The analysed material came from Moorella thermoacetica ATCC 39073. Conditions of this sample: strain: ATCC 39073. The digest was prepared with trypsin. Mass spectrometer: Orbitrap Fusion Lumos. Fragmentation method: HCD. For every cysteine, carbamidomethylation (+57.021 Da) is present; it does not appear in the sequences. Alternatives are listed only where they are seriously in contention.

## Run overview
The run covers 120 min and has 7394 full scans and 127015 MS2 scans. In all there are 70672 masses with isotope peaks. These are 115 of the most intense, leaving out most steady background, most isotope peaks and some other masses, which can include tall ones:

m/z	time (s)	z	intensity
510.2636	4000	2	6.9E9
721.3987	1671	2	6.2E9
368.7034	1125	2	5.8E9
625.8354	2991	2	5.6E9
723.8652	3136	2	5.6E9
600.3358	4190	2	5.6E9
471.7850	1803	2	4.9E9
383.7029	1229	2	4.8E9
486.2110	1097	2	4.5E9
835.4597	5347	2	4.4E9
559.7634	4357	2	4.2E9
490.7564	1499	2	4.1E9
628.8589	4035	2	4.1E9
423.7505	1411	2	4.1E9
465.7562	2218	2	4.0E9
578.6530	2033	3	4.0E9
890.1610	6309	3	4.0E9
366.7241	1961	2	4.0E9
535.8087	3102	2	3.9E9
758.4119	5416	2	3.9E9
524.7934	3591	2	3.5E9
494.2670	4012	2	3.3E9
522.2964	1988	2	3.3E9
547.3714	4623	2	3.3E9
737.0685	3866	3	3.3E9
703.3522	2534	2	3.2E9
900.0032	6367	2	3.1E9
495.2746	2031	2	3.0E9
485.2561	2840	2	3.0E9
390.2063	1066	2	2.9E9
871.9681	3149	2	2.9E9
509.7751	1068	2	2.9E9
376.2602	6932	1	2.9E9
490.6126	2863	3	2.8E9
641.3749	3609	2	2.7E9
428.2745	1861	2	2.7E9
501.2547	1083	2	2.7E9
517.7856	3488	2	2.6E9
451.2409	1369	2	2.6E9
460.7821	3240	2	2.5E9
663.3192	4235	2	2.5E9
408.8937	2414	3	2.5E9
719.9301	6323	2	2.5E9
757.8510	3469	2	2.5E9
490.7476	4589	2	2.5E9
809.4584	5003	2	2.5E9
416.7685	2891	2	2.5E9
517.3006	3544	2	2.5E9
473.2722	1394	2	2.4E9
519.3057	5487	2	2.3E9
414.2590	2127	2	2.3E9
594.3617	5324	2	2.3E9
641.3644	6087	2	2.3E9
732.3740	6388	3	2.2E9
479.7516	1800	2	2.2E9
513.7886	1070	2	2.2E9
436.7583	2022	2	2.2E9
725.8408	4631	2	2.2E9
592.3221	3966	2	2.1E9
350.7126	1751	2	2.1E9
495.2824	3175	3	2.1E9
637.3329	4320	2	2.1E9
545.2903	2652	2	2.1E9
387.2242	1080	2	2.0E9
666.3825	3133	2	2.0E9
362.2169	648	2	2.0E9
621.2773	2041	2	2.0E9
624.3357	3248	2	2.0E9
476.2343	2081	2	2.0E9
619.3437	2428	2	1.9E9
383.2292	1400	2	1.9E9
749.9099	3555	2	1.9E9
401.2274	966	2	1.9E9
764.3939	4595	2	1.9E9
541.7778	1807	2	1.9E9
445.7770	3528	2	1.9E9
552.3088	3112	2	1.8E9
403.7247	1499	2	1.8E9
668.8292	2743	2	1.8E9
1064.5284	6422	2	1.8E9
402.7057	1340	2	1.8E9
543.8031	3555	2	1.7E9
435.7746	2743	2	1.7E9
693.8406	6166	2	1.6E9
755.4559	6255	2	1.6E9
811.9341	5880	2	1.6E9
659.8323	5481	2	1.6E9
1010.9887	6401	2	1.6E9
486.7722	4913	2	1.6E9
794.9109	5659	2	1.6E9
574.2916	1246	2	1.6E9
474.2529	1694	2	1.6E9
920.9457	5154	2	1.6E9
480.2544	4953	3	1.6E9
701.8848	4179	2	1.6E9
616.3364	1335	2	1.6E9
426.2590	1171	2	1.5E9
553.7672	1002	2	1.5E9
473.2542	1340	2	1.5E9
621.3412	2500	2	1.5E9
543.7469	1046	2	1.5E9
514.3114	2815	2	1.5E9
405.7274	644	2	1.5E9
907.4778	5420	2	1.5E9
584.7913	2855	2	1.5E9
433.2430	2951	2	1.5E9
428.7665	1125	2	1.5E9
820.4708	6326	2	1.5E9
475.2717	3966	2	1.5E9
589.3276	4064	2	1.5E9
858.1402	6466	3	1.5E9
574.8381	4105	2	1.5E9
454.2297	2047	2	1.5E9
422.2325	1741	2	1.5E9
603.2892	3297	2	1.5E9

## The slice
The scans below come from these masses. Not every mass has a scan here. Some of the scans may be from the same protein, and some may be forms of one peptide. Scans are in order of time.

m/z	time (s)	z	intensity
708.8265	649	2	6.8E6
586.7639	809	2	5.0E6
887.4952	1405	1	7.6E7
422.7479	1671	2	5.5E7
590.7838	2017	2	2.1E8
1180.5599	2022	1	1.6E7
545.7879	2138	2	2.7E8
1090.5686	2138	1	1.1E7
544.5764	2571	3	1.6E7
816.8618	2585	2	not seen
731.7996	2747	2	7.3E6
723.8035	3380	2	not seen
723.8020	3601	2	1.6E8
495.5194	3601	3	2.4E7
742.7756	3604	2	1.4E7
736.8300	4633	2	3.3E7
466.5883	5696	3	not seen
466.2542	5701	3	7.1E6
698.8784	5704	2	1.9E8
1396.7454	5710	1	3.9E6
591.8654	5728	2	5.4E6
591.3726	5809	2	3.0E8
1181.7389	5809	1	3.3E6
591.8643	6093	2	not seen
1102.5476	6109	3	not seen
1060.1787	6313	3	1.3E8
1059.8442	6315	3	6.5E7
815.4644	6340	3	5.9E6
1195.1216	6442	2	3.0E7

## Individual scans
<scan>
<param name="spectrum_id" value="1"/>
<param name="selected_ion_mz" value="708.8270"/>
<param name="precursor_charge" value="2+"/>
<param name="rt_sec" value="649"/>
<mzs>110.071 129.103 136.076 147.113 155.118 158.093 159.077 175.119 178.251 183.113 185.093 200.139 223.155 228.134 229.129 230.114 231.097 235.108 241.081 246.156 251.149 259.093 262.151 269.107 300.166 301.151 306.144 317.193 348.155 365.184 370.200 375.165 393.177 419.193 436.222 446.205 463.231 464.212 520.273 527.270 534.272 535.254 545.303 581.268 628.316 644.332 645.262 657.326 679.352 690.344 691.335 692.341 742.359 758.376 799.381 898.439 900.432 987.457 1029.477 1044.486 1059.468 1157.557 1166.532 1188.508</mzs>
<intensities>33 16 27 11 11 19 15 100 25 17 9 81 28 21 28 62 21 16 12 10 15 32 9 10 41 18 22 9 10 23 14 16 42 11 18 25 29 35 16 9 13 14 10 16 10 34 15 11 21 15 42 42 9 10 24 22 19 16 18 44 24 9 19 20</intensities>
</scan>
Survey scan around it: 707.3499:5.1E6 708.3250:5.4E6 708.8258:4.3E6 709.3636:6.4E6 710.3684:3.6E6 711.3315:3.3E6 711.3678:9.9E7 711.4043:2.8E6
What each peak is: 110.071 imm(H) | 158.093 y1-NH3 | 175.119 y1 | 230.114 internal TGA | 231.097 a2 | 241.081 b2-H2O | 259.093 b2 | 262.151 y2 | 527.270 y5 | 628.316 y6 | 742.359 y7 | 799.381 y8 | 900.432 y9 | 987.457 y10 | 1044.486 y11 | 1157.557 y12
First choice: EEIGSTGNTGAHSR picked at isotope +1
Reliability: very likely
From: M18 family aminopeptidase (Moth_0123, Q2RM77)

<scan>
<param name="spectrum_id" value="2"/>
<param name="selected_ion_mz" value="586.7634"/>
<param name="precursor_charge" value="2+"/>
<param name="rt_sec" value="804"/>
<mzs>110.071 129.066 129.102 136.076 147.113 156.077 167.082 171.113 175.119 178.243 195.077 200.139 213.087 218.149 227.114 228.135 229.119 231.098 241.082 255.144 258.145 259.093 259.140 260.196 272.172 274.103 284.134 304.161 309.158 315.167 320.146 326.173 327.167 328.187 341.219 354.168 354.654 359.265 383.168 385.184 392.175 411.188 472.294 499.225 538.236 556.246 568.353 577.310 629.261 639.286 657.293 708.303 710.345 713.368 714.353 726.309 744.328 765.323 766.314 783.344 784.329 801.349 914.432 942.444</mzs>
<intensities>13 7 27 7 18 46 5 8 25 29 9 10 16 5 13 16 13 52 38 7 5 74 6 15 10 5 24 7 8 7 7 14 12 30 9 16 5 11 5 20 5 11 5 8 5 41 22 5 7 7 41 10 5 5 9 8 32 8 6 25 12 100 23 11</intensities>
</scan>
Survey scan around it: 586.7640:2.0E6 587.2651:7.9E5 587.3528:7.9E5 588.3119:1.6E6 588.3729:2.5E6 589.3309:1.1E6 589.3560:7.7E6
What each peak is: 110.071 imm(H) | 129.066 internal GA | 156.077 y1 | 171.113 internal IG | 227.114 y2 | 231.098 a2 | 241.082 b2-H2O | 258.145 internal IGS | 259.093 b2 | 284.134 y3 | 320.146 y7-H2O^2 | 354.168 b3-H2O | 385.184 y4 | 392.175 y9-H2O^2 | 411.188 b4-H2O | 499.225 y5 | 538.236 y6-H2O | 556.246 y6 | 639.286 y7-H2O | 657.293 y7 | 726.309 y8-H2O | 744.328 y8 | 783.344 y9-H2O | 784.329 y9-NH3 | 801.349 y9 | 914.432 y10
First choice: EEIGSTGNTGAH
Reliability: near certain
From: M18 family aminopeptidase (Moth_0123, Q2RM77)

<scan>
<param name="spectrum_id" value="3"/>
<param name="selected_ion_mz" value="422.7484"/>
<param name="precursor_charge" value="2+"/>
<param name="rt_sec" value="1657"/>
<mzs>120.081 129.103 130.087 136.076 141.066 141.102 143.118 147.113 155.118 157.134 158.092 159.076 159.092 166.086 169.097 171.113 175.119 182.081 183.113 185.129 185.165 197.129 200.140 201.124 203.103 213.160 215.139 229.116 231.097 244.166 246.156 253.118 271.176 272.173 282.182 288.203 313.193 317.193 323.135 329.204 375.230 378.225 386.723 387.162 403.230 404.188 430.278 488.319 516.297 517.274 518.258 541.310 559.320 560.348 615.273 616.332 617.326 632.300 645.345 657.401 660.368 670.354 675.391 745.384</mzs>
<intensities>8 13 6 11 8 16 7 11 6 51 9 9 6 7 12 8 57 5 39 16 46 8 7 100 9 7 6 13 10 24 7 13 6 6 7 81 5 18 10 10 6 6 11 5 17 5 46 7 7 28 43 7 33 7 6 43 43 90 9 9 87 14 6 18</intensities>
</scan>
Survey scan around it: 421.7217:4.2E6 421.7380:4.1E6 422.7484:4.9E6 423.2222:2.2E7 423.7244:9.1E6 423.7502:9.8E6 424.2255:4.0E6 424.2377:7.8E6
What each peak is: 157.134 a2 | 158.092 y1-NH3 | 175.119 y1 | 185.129 b2 | 246.156 y2 | 317.193 y3 | 378.225 y7-H2O^2 | 430.278 y4 | 541.310 y5-H2O | 559.320 y5 | 660.368 y6
First choice: ALTELAAR
Reliability: near certain
From: M18 family aminopeptidase (Moth_0123, Q2RM77)

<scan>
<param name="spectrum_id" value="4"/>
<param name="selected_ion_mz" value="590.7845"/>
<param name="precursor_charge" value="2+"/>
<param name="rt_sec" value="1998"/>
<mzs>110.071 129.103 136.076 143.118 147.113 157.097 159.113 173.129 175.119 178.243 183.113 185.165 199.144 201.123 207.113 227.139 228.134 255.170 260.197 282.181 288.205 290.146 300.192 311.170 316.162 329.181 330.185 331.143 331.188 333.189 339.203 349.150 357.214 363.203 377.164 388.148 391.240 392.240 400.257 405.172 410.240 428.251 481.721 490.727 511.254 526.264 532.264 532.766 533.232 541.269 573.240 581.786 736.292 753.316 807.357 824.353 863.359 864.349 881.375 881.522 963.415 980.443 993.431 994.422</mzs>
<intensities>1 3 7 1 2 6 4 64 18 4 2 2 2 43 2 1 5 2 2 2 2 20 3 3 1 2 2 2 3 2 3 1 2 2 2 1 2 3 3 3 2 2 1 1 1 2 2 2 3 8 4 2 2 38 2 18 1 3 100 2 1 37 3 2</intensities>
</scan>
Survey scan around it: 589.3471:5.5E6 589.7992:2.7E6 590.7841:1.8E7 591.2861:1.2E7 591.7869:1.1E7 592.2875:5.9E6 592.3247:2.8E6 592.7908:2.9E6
What each peak is: 129.103 internal VG-CO | 136.076 imm(Y) | 157.097 internal VG | 173.129 a2 | 175.119 y1 | 183.113 b2-H2O | 201.123 b2 | 228.134 internal VGA | 282.181 b3-H2O | 290.146 y2 | 300.192 b3 | 339.203 b4-H2O | 349.150 internal YGQ | 357.214 b4 | 377.164 y6^2 | 388.148 y3-NH3 | 400.257 a5 | 405.172 y3 | 410.240 b5-H2O | 428.251 b5 | 481.721 y9-H2O^2 | 490.727 y9^2 | 533.232 y4 | 736.292 y6-NH3 | 753.316 y6 | 824.353 y7 | 863.359 y8-H2O | 864.349 y8-NH3 | 881.375 y8 | 963.415 y9-NH3 | 980.443 y9
First choice: SLVGAYGQDDR
Reliability: near certain
From: M18 family aminopeptidase (Moth_0123, Q2RM77)

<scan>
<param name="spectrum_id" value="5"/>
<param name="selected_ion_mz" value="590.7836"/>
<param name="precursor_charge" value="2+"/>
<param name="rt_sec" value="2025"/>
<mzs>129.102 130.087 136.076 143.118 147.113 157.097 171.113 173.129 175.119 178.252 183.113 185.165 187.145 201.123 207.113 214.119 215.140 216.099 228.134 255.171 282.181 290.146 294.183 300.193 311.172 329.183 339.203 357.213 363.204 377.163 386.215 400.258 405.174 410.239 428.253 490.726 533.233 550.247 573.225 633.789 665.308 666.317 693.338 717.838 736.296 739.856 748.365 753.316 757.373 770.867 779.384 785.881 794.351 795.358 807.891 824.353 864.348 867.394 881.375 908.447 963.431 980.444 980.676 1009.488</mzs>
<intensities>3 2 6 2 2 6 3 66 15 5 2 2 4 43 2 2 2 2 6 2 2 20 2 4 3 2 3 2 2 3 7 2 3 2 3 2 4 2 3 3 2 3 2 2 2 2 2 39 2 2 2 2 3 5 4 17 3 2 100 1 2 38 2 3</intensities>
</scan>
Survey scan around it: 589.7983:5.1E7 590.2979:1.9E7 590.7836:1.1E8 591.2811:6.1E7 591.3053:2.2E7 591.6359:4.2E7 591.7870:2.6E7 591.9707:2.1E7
The same precursor as scan 4 and at about the same time. The peaks in common include scan 4's y3, y4, y6, y6^2, y7, y8, y9 and y9^2.
What each peak is: 129.102 internal VG-CO | 136.076 imm(Y) | 157.097 internal VG | 173.129 a2 | 175.119 y1 | 183.113 b2-H2O | 201.123 b2 | 228.134 internal VGA | 282.181 b3-H2O | 290.146 y2 | 300.193 b3 | 339.203 b4-H2O | 357.213 b4 | 377.163 y6^2 | 400.258 a5 | 405.174 y3 | 410.239 b5-H2O | 428.253 b5 | 490.726 y9^2 | 533.233 y4 | 573.225 y5-NH3 | 736.296 y6-NH3 | 753.316 y6 | 824.353 y7 | 864.348 y8-NH3 | 881.375 y8 | 980.444 y9
First choice: SLVGAYGQDDR
Reliability: near certain
From: M18 family aminopeptidase (Moth_0123, Q2RM77)

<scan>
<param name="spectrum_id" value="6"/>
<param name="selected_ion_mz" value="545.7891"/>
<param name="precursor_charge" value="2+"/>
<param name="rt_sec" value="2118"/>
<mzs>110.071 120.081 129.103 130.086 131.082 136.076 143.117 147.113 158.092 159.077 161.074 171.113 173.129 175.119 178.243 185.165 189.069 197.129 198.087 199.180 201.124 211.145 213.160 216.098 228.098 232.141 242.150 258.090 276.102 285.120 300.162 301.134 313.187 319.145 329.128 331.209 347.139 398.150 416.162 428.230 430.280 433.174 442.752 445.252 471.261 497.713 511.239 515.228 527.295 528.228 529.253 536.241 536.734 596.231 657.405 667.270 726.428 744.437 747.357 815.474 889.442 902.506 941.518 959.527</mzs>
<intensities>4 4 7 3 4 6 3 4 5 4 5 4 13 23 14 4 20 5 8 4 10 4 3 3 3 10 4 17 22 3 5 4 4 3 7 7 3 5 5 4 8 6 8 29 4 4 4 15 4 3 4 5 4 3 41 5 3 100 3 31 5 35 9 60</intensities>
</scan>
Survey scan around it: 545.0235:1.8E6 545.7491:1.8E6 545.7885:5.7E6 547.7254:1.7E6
What each peak is: 131.082 internal SA-CO | 158.092 y1-NH3 | 159.077 internal SA | 161.074 a2 | 173.129 internal SI-CO | 175.119 y1 | 185.165 internal IV-CO | 189.069 b2 | 198.087 internal GSA-H2O | 201.124 internal SI | 213.160 internal IV | 216.098 internal GSA | 232.141 y2 | 258.090 b3-H2O | 276.102 b3 | 313.187 internal VNV | 319.145 a4 | 329.128 b4-H2O | 331.209 y3 | 347.139 b4 | 416.162 b5-H2O | 428.230 y4-NH3 | 442.752 y9-H2O^2 | 445.252 y4 | 471.261 y10-H2O^2 | 527.295 y5-NH3 | 657.405 y6 | 726.428 y7-H2O | 744.437 y7 | 815.474 y8 | 902.506 y9 | 941.518 y10-H2O | 959.527 y10
First choice: MGSASIVNVGR
Reliability: near certain
From: M18 family aminopeptidase (Moth_0123, Q2RM77)

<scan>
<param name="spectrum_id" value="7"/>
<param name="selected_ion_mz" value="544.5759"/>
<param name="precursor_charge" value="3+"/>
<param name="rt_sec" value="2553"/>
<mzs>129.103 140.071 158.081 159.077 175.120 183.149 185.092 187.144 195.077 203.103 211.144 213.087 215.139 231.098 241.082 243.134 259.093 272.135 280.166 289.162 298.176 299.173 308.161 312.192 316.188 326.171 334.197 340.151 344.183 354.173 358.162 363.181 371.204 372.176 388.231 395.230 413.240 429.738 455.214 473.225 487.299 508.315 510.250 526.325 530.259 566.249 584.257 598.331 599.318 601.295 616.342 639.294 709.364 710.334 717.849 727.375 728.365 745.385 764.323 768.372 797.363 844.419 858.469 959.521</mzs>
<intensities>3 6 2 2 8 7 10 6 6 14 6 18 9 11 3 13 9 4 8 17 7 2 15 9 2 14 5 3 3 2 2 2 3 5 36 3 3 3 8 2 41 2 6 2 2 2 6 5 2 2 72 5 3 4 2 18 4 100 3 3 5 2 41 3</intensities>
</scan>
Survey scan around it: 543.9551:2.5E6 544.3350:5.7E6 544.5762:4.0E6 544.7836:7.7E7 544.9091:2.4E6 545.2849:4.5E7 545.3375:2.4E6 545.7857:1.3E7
What each peak is: 175.120 y1 | 363.181 y3 | 510.250 y4 | 639.294 y5 | 710.334 y6 | 764.323 b7 | 797.363 y7
First choice: GKYDANDASAEFMGR
Reliability: very likely
From: M18 family aminopeptidase (Moth_0123, Q2RM77)
Further peaks fit a co-eluting peptide: ETIEEVVNR, 2+, precursor 544.78. Ions: 231.098 b2 | 289.162 y2 | 344.183 b3 | 388.231 y3 | 473.225 b4 | 487.299 y4 | 616.342 y5 | 745.385 y6 | 858.469 y7 | 959.521 y8

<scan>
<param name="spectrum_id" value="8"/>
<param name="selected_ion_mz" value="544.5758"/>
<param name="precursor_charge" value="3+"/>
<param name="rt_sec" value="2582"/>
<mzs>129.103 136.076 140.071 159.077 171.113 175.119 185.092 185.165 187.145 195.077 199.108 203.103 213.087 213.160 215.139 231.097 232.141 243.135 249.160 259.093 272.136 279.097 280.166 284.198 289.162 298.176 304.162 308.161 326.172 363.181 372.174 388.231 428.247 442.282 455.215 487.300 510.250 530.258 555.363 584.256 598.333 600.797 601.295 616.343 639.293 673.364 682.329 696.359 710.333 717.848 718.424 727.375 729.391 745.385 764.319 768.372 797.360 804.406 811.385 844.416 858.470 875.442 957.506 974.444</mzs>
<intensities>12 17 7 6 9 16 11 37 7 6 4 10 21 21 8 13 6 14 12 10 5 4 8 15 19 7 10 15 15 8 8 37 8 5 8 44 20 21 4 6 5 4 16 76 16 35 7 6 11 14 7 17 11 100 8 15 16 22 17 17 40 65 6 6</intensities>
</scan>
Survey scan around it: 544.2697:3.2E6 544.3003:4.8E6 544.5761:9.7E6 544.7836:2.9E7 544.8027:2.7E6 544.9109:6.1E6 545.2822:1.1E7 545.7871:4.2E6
The same precursor as scan 7 and at about the same time. Shared peaks include that scan's b7, y1, y3, y4, y5, y6 and y7.
What each peak is: 136.076 imm(Y) | 175.119 y1 | 232.141 y2 | 363.181 y3 | 510.250 y4 | 639.293 y5 | 710.333 y6 | 764.319 b7 | 797.360 y7
First choice: GKYDANDASAEFMGR
Reliability: very likely
From: M18 family aminopeptidase (Moth_0123, Q2RM77)
Further peaks fit a co-eluting peptide: ETIEEVVNR, 2+, precursor 544.78. Ions: 231.097 b2 | 289.162 y2 | 388.231 y3 | 487.300 y4 | 616.343 y5 | 745.385 y6 | 858.470 y7

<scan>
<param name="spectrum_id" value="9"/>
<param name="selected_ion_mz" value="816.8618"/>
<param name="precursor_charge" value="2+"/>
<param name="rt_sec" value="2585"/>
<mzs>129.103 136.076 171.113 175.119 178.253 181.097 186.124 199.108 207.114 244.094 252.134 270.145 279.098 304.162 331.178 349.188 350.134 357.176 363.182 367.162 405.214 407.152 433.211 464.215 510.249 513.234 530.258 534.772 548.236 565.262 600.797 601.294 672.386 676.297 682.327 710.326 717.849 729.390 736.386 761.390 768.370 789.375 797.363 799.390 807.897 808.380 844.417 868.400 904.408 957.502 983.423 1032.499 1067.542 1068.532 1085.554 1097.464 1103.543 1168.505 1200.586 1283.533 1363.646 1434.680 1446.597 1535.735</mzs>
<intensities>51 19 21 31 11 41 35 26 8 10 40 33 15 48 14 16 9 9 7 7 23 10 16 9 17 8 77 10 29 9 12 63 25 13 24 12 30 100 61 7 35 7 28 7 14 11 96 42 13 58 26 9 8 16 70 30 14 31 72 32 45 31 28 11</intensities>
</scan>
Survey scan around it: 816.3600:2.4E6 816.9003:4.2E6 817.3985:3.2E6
What each peak is: 136.076 imm(Y) | 175.119 y1 | 186.124 b2 | 331.178 b3-H2O | 349.188 b3 | 350.134 internal YDA | 363.182 y3 | 464.215 b4 | 510.249 y4 | 710.326 y6 | 797.363 y7 | 868.400 y8 | 983.423 y9 | 1097.464 y10 | 1168.505 y11 | 1283.533 y12 | 1446.597 y13
First choice: GKYDANDASAEFMGR picked at isotope +1
Reliability: near certain
From: M18 family aminopeptidase (Moth_0123, Q2RM77)

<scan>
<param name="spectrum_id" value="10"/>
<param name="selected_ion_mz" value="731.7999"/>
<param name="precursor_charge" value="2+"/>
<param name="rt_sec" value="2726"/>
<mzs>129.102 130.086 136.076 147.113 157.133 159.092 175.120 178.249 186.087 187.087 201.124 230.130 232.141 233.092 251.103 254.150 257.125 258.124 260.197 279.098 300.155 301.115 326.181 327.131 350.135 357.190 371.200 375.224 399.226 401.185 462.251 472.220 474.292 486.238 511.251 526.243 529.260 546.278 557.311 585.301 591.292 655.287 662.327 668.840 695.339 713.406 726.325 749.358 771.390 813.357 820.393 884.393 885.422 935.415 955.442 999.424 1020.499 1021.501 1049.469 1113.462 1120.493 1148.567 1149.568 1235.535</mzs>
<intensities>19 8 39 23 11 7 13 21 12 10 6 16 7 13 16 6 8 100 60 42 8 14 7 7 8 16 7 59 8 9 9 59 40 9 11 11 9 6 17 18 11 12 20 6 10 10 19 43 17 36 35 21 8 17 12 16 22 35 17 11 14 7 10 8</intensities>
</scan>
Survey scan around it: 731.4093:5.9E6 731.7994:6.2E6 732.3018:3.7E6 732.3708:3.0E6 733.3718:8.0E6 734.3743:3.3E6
What each peak is: 136.076 imm(Y) | 175.120 y1 | 232.141 y2 | 251.103 a2 | 279.098 b2 | 301.115 internal DAN | 350.135 b3 | 526.243 y4 | 591.292 y5-CH4SO | 655.287 y5 | 662.327 y6-CH4SO | 726.325 y6 | 749.358 y7-CH4SO | 813.357 y7 | 820.393 y8-CH4SO | 884.393 y8 | 999.424 y9 | 1049.469 y10-CH4SO | 1113.462 y10 | 1235.535 y12-CH4SO
First choice: YDANDASAEFM[Oxidation]GR
Reliability: near certain
From: M18 family aminopeptidase (Moth_0123, Q2RM77)

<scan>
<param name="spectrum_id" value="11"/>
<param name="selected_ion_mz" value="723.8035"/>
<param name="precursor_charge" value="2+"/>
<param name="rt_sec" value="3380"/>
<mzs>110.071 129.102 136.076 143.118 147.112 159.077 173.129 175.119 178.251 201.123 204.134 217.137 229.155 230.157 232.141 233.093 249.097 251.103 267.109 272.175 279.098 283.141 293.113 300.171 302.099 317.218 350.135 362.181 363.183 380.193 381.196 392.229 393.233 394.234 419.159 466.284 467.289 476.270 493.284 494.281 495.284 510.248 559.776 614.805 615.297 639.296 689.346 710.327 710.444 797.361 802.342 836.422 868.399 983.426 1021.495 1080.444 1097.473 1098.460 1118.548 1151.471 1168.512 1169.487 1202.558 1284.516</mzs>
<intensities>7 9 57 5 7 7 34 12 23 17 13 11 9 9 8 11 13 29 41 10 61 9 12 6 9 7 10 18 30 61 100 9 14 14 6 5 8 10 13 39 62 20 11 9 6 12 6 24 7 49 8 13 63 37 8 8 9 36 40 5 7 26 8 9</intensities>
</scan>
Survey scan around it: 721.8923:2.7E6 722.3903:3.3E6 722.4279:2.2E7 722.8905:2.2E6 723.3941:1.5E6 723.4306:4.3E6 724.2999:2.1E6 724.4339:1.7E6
Compared with scan 10, the neutral mass is about 15.99 Da lighter. Recurring here: that scan's b2, b3, y1 and y2. Moved by the same mass: that scan's y4 to 510.248, y5 to 639.296, y6 to 710.327, y7 to 797.361, y8 to 868.399.
What each peak is: 136.076 imm(Y) | 175.119 y1 | 232.141 y2 | 251.103 a2 | 279.098 b2 | 350.135 b3 | 363.183 y3 | 510.248 y4 | 639.296 y5 | 710.327 y6 | 797.361 y7 | 868.399 y8 | 983.426 y9 | 1080.444 y10-NH3 | 1097.473 y10 | 1151.471 y11-NH3 | 1168.512 y11
First choice: YDANDASAEFMGR
Reliability: near certain
From: M18 family aminopeptidase (Moth_0123, Q2RM77)

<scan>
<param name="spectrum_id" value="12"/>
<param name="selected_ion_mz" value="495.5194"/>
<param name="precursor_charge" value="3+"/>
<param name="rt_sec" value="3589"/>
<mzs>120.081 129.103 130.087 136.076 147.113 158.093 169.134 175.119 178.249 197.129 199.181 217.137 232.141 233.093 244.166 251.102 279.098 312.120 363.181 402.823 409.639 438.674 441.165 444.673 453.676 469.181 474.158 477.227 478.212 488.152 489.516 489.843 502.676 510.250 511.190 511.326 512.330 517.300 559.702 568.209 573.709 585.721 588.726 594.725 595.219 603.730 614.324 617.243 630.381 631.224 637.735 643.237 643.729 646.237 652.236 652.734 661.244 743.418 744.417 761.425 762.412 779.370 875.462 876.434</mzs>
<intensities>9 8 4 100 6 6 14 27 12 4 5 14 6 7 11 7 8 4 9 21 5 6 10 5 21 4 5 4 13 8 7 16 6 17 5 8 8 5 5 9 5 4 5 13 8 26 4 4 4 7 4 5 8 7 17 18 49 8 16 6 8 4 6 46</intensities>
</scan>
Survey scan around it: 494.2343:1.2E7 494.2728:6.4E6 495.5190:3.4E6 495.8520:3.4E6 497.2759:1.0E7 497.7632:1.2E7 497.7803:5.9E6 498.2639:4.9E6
Against scan 11, this peptide measures about 37.94 Da heavier. The peaks in common include that scan's b2, y1, y2, y3 and y4.
What each peak is: 120.081 imm(F) | 136.076 imm(Y) | 158.093 y1-NH3 | 175.119 y1 | 232.141 y2 | 251.102 a2 | 279.098 b2 | 363.181 y3 | 402.823 y11^3 | 441.165 y12^3 | 489.516 parent-H2O^3 | 489.843 parent-NH3^3 | 502.676 y9-NH3^2 | 510.250 y4 | 511.190 y9^2 | 559.702 y10-NH3^2 | 568.209 y10^2 | 594.725 y11-H2O^2 | 595.219 y11-NH3^2 | 603.730 y11^2 | 652.236 y12-H2O^2 | 652.734 y12-NH3^2 | 661.244 y12^2
First choice: YDANDASAEFMGR and a calcium ion in place of two protons (+37.947 Da), position not fixed by the fragments
Reliability: very likely
From: M18 family aminopeptidase (Moth_0123, Q2RM77)

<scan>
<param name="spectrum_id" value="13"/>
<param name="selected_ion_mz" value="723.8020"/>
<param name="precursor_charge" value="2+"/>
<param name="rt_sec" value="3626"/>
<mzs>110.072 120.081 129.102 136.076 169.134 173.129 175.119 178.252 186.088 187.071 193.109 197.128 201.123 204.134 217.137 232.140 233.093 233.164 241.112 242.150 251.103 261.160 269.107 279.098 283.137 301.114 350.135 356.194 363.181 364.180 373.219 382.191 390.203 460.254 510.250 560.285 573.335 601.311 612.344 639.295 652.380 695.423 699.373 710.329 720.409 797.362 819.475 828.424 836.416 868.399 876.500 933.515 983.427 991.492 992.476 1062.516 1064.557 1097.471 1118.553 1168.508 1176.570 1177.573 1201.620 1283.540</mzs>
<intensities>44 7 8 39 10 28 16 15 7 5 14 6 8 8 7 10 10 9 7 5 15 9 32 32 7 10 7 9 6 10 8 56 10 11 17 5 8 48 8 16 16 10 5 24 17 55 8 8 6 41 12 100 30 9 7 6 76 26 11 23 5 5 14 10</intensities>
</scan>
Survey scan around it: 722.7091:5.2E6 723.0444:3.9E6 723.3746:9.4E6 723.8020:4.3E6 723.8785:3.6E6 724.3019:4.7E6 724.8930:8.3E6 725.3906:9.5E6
The same precursor as scan 11, but 4 min later. The peaks in common include scan 11's y4, y5, y6, y7, y8, y9, y10 and y11.
What each peak is: 120.081 imm(F) | 136.076 imm(Y) | 175.119 y1 | 232.140 y2 | 251.103 a2 | 279.098 b2 | 301.114 internal DAN | 350.135 b3 | 363.181 y3 | 510.250 y4 | 639.295 y5 | 710.329 y6 | 797.362 y7 | 868.399 y8 | 983.427 y9 | 1097.471 y10 | 1168.508 y11 | 1283.540 y12
First choice: YDANDASAEFMGR
Reliability: near certain
From: M18 family aminopeptidase (Moth_0123, Q2RM77)

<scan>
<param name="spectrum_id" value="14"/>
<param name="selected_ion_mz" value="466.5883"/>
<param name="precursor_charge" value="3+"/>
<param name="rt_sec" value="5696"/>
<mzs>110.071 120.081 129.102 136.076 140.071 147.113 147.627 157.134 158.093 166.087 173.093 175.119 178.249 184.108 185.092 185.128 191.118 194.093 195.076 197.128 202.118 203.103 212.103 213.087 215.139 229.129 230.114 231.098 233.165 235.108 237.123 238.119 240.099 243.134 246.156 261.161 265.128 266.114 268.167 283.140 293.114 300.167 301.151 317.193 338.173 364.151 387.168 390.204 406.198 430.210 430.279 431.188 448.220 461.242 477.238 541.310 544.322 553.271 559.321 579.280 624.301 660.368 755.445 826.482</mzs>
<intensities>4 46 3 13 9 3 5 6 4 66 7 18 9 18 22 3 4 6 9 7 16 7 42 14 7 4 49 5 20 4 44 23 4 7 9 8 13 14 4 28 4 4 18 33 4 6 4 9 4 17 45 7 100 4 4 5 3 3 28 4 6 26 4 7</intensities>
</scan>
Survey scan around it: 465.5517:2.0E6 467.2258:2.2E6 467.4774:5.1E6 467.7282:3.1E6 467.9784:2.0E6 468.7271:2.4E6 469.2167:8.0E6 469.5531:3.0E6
What each peak is: 120.081 imm(F) | 136.076 imm(Y) | 158.093 y1-NH3 | 175.119 y1 | 229.129 y2-NH3 | 233.165 a2 | 246.156 y2 | 261.161 b2 | 300.167 y3-NH3 | 317.193 y3 | 364.151 internal EYA | 390.204 b3 | 406.198 internal LEY | 430.279 y4 | 477.238 internal LEYA | 541.310 y5-H2O | 553.271 b4 | 559.321 y5 | 624.301 b5 | 660.368 y6 | 755.445 y7-H2O | 826.482 y8-H2O
First choice: FLEYALTELAAR picked at isotope +1
Reliability: near certain
From: M18 family aminopeptidase (Moth_0123, Q2RM77)

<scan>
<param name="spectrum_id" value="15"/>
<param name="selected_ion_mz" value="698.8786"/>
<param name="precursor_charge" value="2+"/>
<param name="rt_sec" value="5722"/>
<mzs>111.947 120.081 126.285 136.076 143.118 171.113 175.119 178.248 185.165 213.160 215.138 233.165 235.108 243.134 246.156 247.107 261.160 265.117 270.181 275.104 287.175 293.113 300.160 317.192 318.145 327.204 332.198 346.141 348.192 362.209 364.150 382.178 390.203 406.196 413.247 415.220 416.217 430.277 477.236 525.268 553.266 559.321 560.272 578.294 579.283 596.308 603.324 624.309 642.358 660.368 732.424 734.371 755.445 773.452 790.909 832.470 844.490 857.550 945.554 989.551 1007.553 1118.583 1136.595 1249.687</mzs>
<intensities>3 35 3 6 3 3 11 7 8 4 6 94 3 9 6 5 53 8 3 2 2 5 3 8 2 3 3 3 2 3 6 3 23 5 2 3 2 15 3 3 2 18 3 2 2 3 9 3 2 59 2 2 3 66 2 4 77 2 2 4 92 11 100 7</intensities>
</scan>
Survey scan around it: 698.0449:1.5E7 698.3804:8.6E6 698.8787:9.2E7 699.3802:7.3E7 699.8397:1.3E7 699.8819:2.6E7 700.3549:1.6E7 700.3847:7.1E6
Relative to scan 3, this peptide measures about 552.26 Da heavier. Shared peaks include scan 3's y1, y2, y3, y4, y5 and y6.
What each peak is: 120.081 imm(F) | 136.076 imm(Y) | 175.119 y1 | 215.138 internal LT | 233.165 a2 | 235.108 internal YA | 243.134 internal LE | 246.156 y2 | 261.160 b2 | 265.117 internal EY-CO | 275.104 internal EY-H2O | 293.113 internal EY | 317.192 y3 | 346.141 internal EYA-H2O | 348.192 internal YAL | 362.209 a3 | 364.150 internal EYA | 390.203 b3 | 406.196 internal LEY | 413.247 y4-NH3 | 415.220 internal ALTE | 430.277 y4 | 477.236 internal LEYA | 525.268 a4 | 553.266 b4 | 559.321 y5 | 596.308 a5 | 624.309 b5 | 642.358 y6-H2O | 660.368 y6 | 755.445 y7-H2O | 773.452 y7 | 844.490 y8 | 989.551 y9-H2O | 1007.553 y9 | 1118.583 y10-H2O | 1136.595 y10 | 1249.687 y11
First choice: FLEYALTELAAR
Reliability: near certain
From: M18 family aminopeptidase (Moth_0123, Q2RM77)
Further peaks fit a co-eluting peptide: VLGLELGADDYLTKPFSPR, 3+, precursor 697.71. Ions: 213.160 b2 | 270.181 b3 | 603.324 y5 | 832.470 y7 | 945.554 y8

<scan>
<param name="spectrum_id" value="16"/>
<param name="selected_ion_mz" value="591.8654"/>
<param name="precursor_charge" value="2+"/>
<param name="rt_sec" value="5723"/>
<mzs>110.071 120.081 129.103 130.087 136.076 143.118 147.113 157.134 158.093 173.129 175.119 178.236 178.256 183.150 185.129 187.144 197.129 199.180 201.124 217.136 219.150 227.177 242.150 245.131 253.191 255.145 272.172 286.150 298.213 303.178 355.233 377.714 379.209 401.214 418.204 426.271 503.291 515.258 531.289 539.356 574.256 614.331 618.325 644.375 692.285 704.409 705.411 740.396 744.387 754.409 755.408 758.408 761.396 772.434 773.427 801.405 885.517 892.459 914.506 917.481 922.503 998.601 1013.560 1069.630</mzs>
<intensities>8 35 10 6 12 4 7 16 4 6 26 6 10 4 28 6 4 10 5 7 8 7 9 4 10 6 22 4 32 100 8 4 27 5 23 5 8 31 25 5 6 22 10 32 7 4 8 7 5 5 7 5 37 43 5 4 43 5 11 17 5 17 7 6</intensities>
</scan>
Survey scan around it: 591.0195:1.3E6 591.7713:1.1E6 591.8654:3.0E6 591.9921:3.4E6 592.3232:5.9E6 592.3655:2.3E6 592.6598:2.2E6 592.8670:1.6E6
What each peak is: 157.134 a2 | 158.093 y1-NH3 | 175.119 y1 | 185.129 b2 | 199.180 internal IL-CO | 227.177 internal IL | 242.150 internal LQ | 286.150 y2-NH3 | 298.213 b3 | 303.178 y2 | 355.233 internal ILQ | 418.204 y3 | 426.271 internal AILQ | 531.289 y4 | 539.356 b5 | 644.375 y5 | 755.408 y6-NH3 | 772.434 y6 | 885.517 y7 | 998.601 y8 | 1069.630 y9
First choice: LAILQLLN[Deamidated]QR
Reliability: near certain
From: M18 family aminopeptidase (Moth_0123, Q2RM77)

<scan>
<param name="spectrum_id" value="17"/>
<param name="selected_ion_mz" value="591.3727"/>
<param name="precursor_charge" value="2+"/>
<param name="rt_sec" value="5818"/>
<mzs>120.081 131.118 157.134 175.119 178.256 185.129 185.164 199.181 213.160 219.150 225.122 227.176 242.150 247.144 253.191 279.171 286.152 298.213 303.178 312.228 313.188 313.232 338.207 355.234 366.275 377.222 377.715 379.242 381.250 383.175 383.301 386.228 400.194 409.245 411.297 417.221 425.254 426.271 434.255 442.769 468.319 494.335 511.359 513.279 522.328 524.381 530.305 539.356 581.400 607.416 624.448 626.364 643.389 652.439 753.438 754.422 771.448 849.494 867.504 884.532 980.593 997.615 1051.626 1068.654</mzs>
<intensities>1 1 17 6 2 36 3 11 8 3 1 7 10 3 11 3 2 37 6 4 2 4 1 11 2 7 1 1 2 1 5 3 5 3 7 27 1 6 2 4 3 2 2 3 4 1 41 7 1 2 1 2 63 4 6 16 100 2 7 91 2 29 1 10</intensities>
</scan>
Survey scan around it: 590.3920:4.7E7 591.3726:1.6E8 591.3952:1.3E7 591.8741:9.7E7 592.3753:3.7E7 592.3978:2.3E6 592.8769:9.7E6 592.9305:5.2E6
Relative to scan 16, this peptide measures about 0.99 Da lighter. The peaks in common include scan 16's b2, b3, b5, y1 and y2. Shifted by that mass: that scan's y3 to 417.221, y4 to 530.305, y5 to 643.389, y6 to 771.448, y7 to 884.532.
What each peak is: 157.134 a2 | 175.119 y1 | 185.129 b2 | 199.181 internal IL-CO | 227.176 internal IL | 242.150 internal LQ | 286.152 y2-NH3 | 298.213 b3 | 303.178 y2 | 355.234 internal ILQ | 377.715 y6-NH3^2 | 383.301 a4 | 386.228 y6^2 | 400.194 y3-NH3 | 411.297 b4 | 417.221 y3 | 426.271 internal AILQ | 434.255 y7-NH3^2 | 442.769 y7^2 | 468.319 internal ILQL | 511.359 a5 | 513.279 y4-NH3 | 522.328 b5-NH3 | 530.305 y4 | 539.356 b5 | 624.448 a6 | 626.364 y5-NH3 | 643.389 y5 | 652.439 b6 | 754.422 y6-NH3 | 771.448 y6 | 867.504 y7-NH3 | 884.532 y7 | 980.593 y8-NH3 | 997.615 y8 | 1051.626 y9-NH3 | 1068.654 y9
First choice: LAILQLLNQR
Reliability: near certain
From: M18 family aminopeptidase (Moth_0123, Q2RM77)

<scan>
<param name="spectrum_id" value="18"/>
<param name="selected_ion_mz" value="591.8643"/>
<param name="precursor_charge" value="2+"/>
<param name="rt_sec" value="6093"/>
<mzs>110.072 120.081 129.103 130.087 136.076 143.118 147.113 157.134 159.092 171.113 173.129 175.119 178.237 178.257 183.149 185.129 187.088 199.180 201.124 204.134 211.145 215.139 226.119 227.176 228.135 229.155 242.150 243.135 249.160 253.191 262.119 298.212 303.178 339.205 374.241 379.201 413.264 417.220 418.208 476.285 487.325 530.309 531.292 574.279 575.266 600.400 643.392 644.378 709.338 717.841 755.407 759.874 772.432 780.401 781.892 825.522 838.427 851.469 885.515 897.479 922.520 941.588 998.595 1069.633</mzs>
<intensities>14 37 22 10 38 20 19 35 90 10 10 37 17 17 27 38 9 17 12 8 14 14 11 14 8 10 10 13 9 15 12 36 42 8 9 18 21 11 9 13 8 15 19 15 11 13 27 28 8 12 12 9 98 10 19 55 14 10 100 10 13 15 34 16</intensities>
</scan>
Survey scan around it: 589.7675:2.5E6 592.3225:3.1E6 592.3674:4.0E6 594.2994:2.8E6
The same precursor as scan 16, but 6 min later. Recurring here: scan 16's y2, y3, y4, y5, y6, y7, y8 and y9.
What each peak is: 157.134 a2 | 175.119 y1 | 185.129 b2 | 298.212 b3 | 303.178 y2 | 418.208 y3 | 531.292 y4 | 644.378 y5 | 755.407 y6-NH3 | 772.432 y6 | 885.515 y7 | 998.595 y8 | 1069.633 y9
First choice: LAILQLLN[Deamidated]QR
Reliability: very likely
From: M18 family aminopeptidase (Moth_0123, Q2RM77)

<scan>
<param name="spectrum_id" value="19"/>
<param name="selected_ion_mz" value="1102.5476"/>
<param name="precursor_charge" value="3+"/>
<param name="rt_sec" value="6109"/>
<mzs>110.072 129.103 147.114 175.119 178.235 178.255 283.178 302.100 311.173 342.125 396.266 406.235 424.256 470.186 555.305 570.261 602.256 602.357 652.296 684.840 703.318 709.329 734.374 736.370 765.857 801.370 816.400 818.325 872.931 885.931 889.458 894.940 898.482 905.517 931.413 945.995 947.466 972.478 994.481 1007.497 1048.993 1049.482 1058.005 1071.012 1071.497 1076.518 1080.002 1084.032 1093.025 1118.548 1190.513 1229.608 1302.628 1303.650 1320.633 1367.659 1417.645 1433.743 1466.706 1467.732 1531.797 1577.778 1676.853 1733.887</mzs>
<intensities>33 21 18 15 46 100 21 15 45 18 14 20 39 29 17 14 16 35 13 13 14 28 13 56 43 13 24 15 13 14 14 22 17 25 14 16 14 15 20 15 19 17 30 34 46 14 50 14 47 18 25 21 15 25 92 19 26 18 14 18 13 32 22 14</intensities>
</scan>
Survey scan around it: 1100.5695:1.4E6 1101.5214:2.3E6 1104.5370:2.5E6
What each peak is: 129.103 y1-H2O | 147.114 y1 | 652.296 b12^2 | 703.318 b6 | 709.329 b13^2 | 765.857 b14^2 | 816.400 b7 | 947.466 y8 | 1076.518 y9 | 1190.513 b11 | 1302.628 y11-H2O | 1320.633 y11 | 1417.645 b13 | 1433.743 y12 | 1466.706 y27^2 | 1577.778 y14 | 1676.853 y15
First choice: KNMEEALSGDDLNLVVGSLPFEGEEELKDK
Reliability: very likely
From: M18 family aminopeptidase (Moth_0123, Q2RM77)

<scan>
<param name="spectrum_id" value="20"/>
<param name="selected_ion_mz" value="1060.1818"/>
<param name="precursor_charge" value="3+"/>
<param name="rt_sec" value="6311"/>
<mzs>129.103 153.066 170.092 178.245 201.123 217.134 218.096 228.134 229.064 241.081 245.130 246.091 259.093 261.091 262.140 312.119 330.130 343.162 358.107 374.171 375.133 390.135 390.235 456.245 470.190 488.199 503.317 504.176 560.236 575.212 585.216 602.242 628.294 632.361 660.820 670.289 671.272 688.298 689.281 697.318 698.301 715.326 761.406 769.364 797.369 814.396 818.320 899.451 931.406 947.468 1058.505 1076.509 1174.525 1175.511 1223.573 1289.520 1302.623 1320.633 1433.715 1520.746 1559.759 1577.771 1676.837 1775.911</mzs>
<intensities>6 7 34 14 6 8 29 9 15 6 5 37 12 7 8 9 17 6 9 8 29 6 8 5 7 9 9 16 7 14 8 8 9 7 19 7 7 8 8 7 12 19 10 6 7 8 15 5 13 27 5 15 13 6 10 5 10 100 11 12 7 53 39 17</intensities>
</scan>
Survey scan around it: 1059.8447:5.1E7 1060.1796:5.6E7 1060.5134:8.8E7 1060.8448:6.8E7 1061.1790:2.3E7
What each peak is: 129.103 y1-H2O | 201.123 internal LS | 217.134 internal PF-CO | 218.096 a2 | 228.134 internal LN | 229.064 b2-NH3 | 241.081 internal EE-H2O | 245.130 internal PF | 246.091 b2 | 259.093 internal EE | 261.091 internal ME | 262.140 y2 | 312.119 internal EEA-H2O | 330.130 internal EEA | 343.162 internal DLN | 358.107 b3-NH3 | 374.171 internal PFE | 375.133 b3 | 390.135 internal MEE | 390.235 y3 | 456.245 internal DLNL | 503.317 y4 | 504.176 b4 | 560.236 internal PFEGE | 575.212 b5 | 632.361 y5 | 660.820 y11^2 | 670.289 b6-H2O | 671.272 b6-NH3 | 688.298 b6 | 689.281 internal PFEGEE | 761.406 y6 | 947.468 y8 | 1058.505 y9-H2O | 1076.509 y9 | 1223.573 y10 | 1289.520 b12 | 1302.623 y11-H2O | 1320.633 y11 | 1433.715 y12 | 1520.746 y13 | 1559.759 y14-H2O | 1577.771 y14 | 1676.837 y15 | 1775.911 y16
First choice: NMEEALSGDDLNLVVGSLPFEGEEELKDK picked at isotope +1
Reliability: near certain
From: M18 family aminopeptidase (Moth_0123, Q2RM77)

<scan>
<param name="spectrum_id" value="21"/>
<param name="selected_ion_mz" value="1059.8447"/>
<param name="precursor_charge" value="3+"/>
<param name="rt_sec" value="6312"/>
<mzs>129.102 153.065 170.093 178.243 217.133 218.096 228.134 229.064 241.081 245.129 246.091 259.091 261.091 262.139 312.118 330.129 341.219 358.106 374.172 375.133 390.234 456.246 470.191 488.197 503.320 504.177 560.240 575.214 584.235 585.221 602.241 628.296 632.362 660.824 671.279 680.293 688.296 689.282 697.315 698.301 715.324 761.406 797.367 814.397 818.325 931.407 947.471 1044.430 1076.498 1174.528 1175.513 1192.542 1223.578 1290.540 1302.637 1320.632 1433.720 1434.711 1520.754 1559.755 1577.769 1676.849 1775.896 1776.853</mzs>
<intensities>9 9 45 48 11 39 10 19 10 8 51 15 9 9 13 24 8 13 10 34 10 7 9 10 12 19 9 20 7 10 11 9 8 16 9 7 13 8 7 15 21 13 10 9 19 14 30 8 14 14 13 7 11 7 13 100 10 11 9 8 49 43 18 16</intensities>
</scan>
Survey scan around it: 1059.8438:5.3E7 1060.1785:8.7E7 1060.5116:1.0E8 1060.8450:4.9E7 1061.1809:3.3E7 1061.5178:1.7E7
Relative to scan 19, this peptide measures about 128.11 Da lighter. The peaks in common include scan 19's y8, y9, y11, y12, y14 and y15. Moved by the same mass: scan 19's b6 to 575.214 (b5 here), b7 to 688.296 (b6 here).
What each peak is: 129.102 y1-H2O | 217.133 internal PF-CO | 218.096 a2 | 228.134 internal LN | 229.064 b2-NH3 | 241.081 internal EE-H2O | 245.129 internal PF | 246.091 b2 | 259.091 internal EE | 261.091 internal ME | 262.139 y2 | 312.118 internal EEA-H2O | 330.129 internal EEA | 341.219 internal LNL | 358.106 b3-NH3 | 374.172 internal PFE | 375.133 b3 | 390.234 y3 | 456.246 internal DLNL | 503.320 y4 | 504.177 b4 | 575.214 b5 | 632.362 y5 | 660.824 y11^2 | 671.279 b6-NH3 | 688.296 b6 | 689.282 internal PFEGEE | 761.406 y6 | 947.471 y8 | 1076.498 y9 | 1223.578 y10 | 1302.637 y11-H2O | 1320.632 y11 | 1433.720 y12 | 1520.754 y13 | 1559.755 y14-H2O | 1577.769 y14 | 1676.849 y15 | 1775.896 y16
First choice: NMEEALSGDDLNLVVGSLPFEGEEELKDK
Reliability: near certain
From: M18 family aminopeptidase (Moth_0123, Q2RM77)

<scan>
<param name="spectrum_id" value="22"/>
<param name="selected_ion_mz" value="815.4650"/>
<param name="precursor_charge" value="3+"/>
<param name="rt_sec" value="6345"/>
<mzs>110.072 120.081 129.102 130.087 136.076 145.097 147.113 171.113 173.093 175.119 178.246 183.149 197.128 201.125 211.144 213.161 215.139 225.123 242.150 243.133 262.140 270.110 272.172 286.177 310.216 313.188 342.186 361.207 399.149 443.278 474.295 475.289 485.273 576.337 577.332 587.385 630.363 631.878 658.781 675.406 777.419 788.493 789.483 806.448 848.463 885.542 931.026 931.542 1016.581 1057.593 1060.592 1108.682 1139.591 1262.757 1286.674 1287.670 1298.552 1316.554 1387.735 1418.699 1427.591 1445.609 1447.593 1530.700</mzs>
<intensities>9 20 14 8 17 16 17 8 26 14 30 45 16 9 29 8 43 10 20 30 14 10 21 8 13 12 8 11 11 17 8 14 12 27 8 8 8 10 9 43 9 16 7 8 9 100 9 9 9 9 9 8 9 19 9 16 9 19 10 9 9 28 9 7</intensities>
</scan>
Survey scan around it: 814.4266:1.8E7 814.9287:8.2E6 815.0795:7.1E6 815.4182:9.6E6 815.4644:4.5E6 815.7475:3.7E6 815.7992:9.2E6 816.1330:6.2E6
What each peak is: 110.072 imm(H) | 129.102 y1-H2O | 130.087 y1-NH3 | 145.097 a2 | 147.113 y1 | 173.093 b2 | 262.140 y2 | 286.177 b3 | 361.207 y3 | 474.295 y4 | 485.273 b5 | 631.878 y12^2 | 931.026 y17^2 | 1108.682 y10 | 1262.757 y12
First choice: TALQAVLELENPGHTALVLLVDK
Reliability: near certain
From: M18 family aminopeptidase (Moth_0123, Q2RM77)

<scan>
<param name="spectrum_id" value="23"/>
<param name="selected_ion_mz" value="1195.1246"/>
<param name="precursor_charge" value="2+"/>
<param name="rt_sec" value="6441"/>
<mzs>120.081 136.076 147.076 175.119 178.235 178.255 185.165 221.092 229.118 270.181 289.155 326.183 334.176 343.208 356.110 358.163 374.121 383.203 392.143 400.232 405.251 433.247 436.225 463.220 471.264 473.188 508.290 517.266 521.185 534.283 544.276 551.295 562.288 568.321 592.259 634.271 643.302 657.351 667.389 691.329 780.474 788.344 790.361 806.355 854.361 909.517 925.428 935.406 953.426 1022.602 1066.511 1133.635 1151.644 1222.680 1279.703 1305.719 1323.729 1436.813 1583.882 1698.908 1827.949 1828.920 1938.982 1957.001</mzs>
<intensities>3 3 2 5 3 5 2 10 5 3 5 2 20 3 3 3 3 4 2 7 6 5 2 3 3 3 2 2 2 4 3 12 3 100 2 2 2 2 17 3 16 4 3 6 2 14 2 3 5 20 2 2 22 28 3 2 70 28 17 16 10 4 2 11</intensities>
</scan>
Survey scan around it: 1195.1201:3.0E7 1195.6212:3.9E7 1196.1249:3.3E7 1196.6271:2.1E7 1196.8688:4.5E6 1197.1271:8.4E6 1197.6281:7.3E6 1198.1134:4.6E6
What each peak is: 120.081 imm(F) | 136.076 imm(Y) | 175.119 y1 | 221.092 b2 | 229.118 internal VE | 270.181 internal GLV | 326.183 y3-NH3 | 334.176 b3 | 343.208 y3 | 356.110 internal EED-H2O | 358.163 internal VEE | 374.121 internal EED | 383.203 y4-NH3 | 392.143 internal EDF | 400.232 y4 | 405.251 a4 | 433.247 b4 | 471.264 y5 | 473.188 internal VEED | 521.185 internal EEDF | 544.276 b5-H2O | 551.295 y6-NH3 | 562.288 b5 | 568.321 y6 | 667.389 y7 | 691.329 b6 | 780.474 y8 | 788.344 b7-H2O | 806.355 b7 | 909.517 y9 | 925.428 a8 | 953.426 b8 | 1022.602 y10 | 1066.511 b9 | 1133.635 y11-H2O | 1151.644 y11 | 1222.680 y12 | 1305.719 y13-H2O | 1323.729 y13 | 1436.813 y14 | 1583.882 y15 | 1698.908 y16 | 1827.949 y17 | 1938.982 y18-H2O | 1957.001 y18
First choice: YGLVEEDFITAELELVPAGPAR
Reliability: near certain
From: M18 family aminopeptidase (Moth_0123, Q2RM77)

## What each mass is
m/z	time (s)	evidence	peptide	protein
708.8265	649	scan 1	EEIGSTGNTGAHSR picked at isotope +1	M18 family aminopeptidase (Q2RM77)
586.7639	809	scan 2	EEIGSTGNTGAH	M18 family aminopeptidase (Q2RM77)
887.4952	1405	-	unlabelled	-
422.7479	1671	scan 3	ALTELAAR	M18 family aminopeptidase (Q2RM77)
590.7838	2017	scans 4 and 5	SLVGAYGQDDR	M18 family aminopeptidase (Q2RM77)
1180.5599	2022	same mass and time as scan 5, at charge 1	SLVGAYGQDDR	M18 family aminopeptidase (Q2RM77)
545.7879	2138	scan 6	MGSASIVNVGR	M18 family aminopeptidase (Q2RM77)
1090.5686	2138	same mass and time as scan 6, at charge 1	MGSASIVNVGR	M18 family aminopeptidase (Q2RM77)
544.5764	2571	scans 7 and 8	GKYDANDASAEFMGR	M18 family aminopeptidase (Q2RM77)
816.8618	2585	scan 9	GKYDANDASAEFMGR picked at isotope +1	M18 family aminopeptidase (Q2RM77)
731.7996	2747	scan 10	YDANDASAEFM[Oxidation]GR	M18 family aminopeptidase (Q2RM77)
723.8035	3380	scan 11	YDANDASAEFMGR	M18 family aminopeptidase (Q2RM77)
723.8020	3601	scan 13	YDANDASAEFMGR	M18 family aminopeptidase (Q2RM77)
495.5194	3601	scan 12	YDANDASAEFMGR with a calcium ion in place of two protons (+37.947 Da); the site is not settled	M18 family aminopeptidase (Q2RM77)
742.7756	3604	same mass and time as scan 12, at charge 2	YDANDASAEFMGR and a calcium ion in place of two protons (+37.947 Da), position not fixed by the fragments	M18 family aminopeptidase (Q2RM77)
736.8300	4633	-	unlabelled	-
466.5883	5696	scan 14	FLEYALTELAAR picked at isotope +1	M18 family aminopeptidase (Q2RM77)
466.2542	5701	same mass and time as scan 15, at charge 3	FLEYALTELAAR	M18 family aminopeptidase (Q2RM77)
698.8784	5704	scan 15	FLEYALTELAAR	M18 family aminopeptidase (Q2RM77)
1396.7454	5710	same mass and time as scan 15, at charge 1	FLEYALTELAAR	M18 family aminopeptidase (Q2RM77)
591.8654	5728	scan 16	LAILQLLN[Deamidated]QR	M18 family aminopeptidase (Q2RM77)
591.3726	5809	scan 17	LAILQLLNQR	M18 family aminopeptidase (Q2RM77)
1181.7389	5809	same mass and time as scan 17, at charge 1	LAILQLLNQR	M18 family aminopeptidase (Q2RM77)
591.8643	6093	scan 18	LAILQLLN[Deamidated]QR	M18 family aminopeptidase (Q2RM77)
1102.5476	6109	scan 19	KNMEEALSGDDLNLVVGSLPFEGEEELKDK	M18 family aminopeptidase (Q2RM77)
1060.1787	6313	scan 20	NMEEALSGDDLNLVVGSLPFEGEEELKDK picked at isotope +1	M18 family aminopeptidase (Q2RM77)
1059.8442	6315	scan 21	NMEEALSGDDLNLVVGSLPFEGEEELKDK	M18 family aminopeptidase (Q2RM77)
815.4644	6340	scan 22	TALQAVLELENPGHTALVLLVDK	M18 family aminopeptidase (Q2RM77)
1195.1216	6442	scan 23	YGLVEEDFITAELELVPAGPAR	M18 family aminopeptidase (Q2RM77)

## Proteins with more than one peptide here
- Scans 1, 2, 3, 4, 5, 6, 7, 8, 9, 10, 11, 12, 13, 14, 15, 16, 17, 18, 19, 20, 21, 22 and 23: 13 peptides of M18 family aminopeptidase (Moth_0123, Q2RM77). These scans cover residues 198-227, 230-261, 268-278, 283-342 and 388-402 of its 476 residues.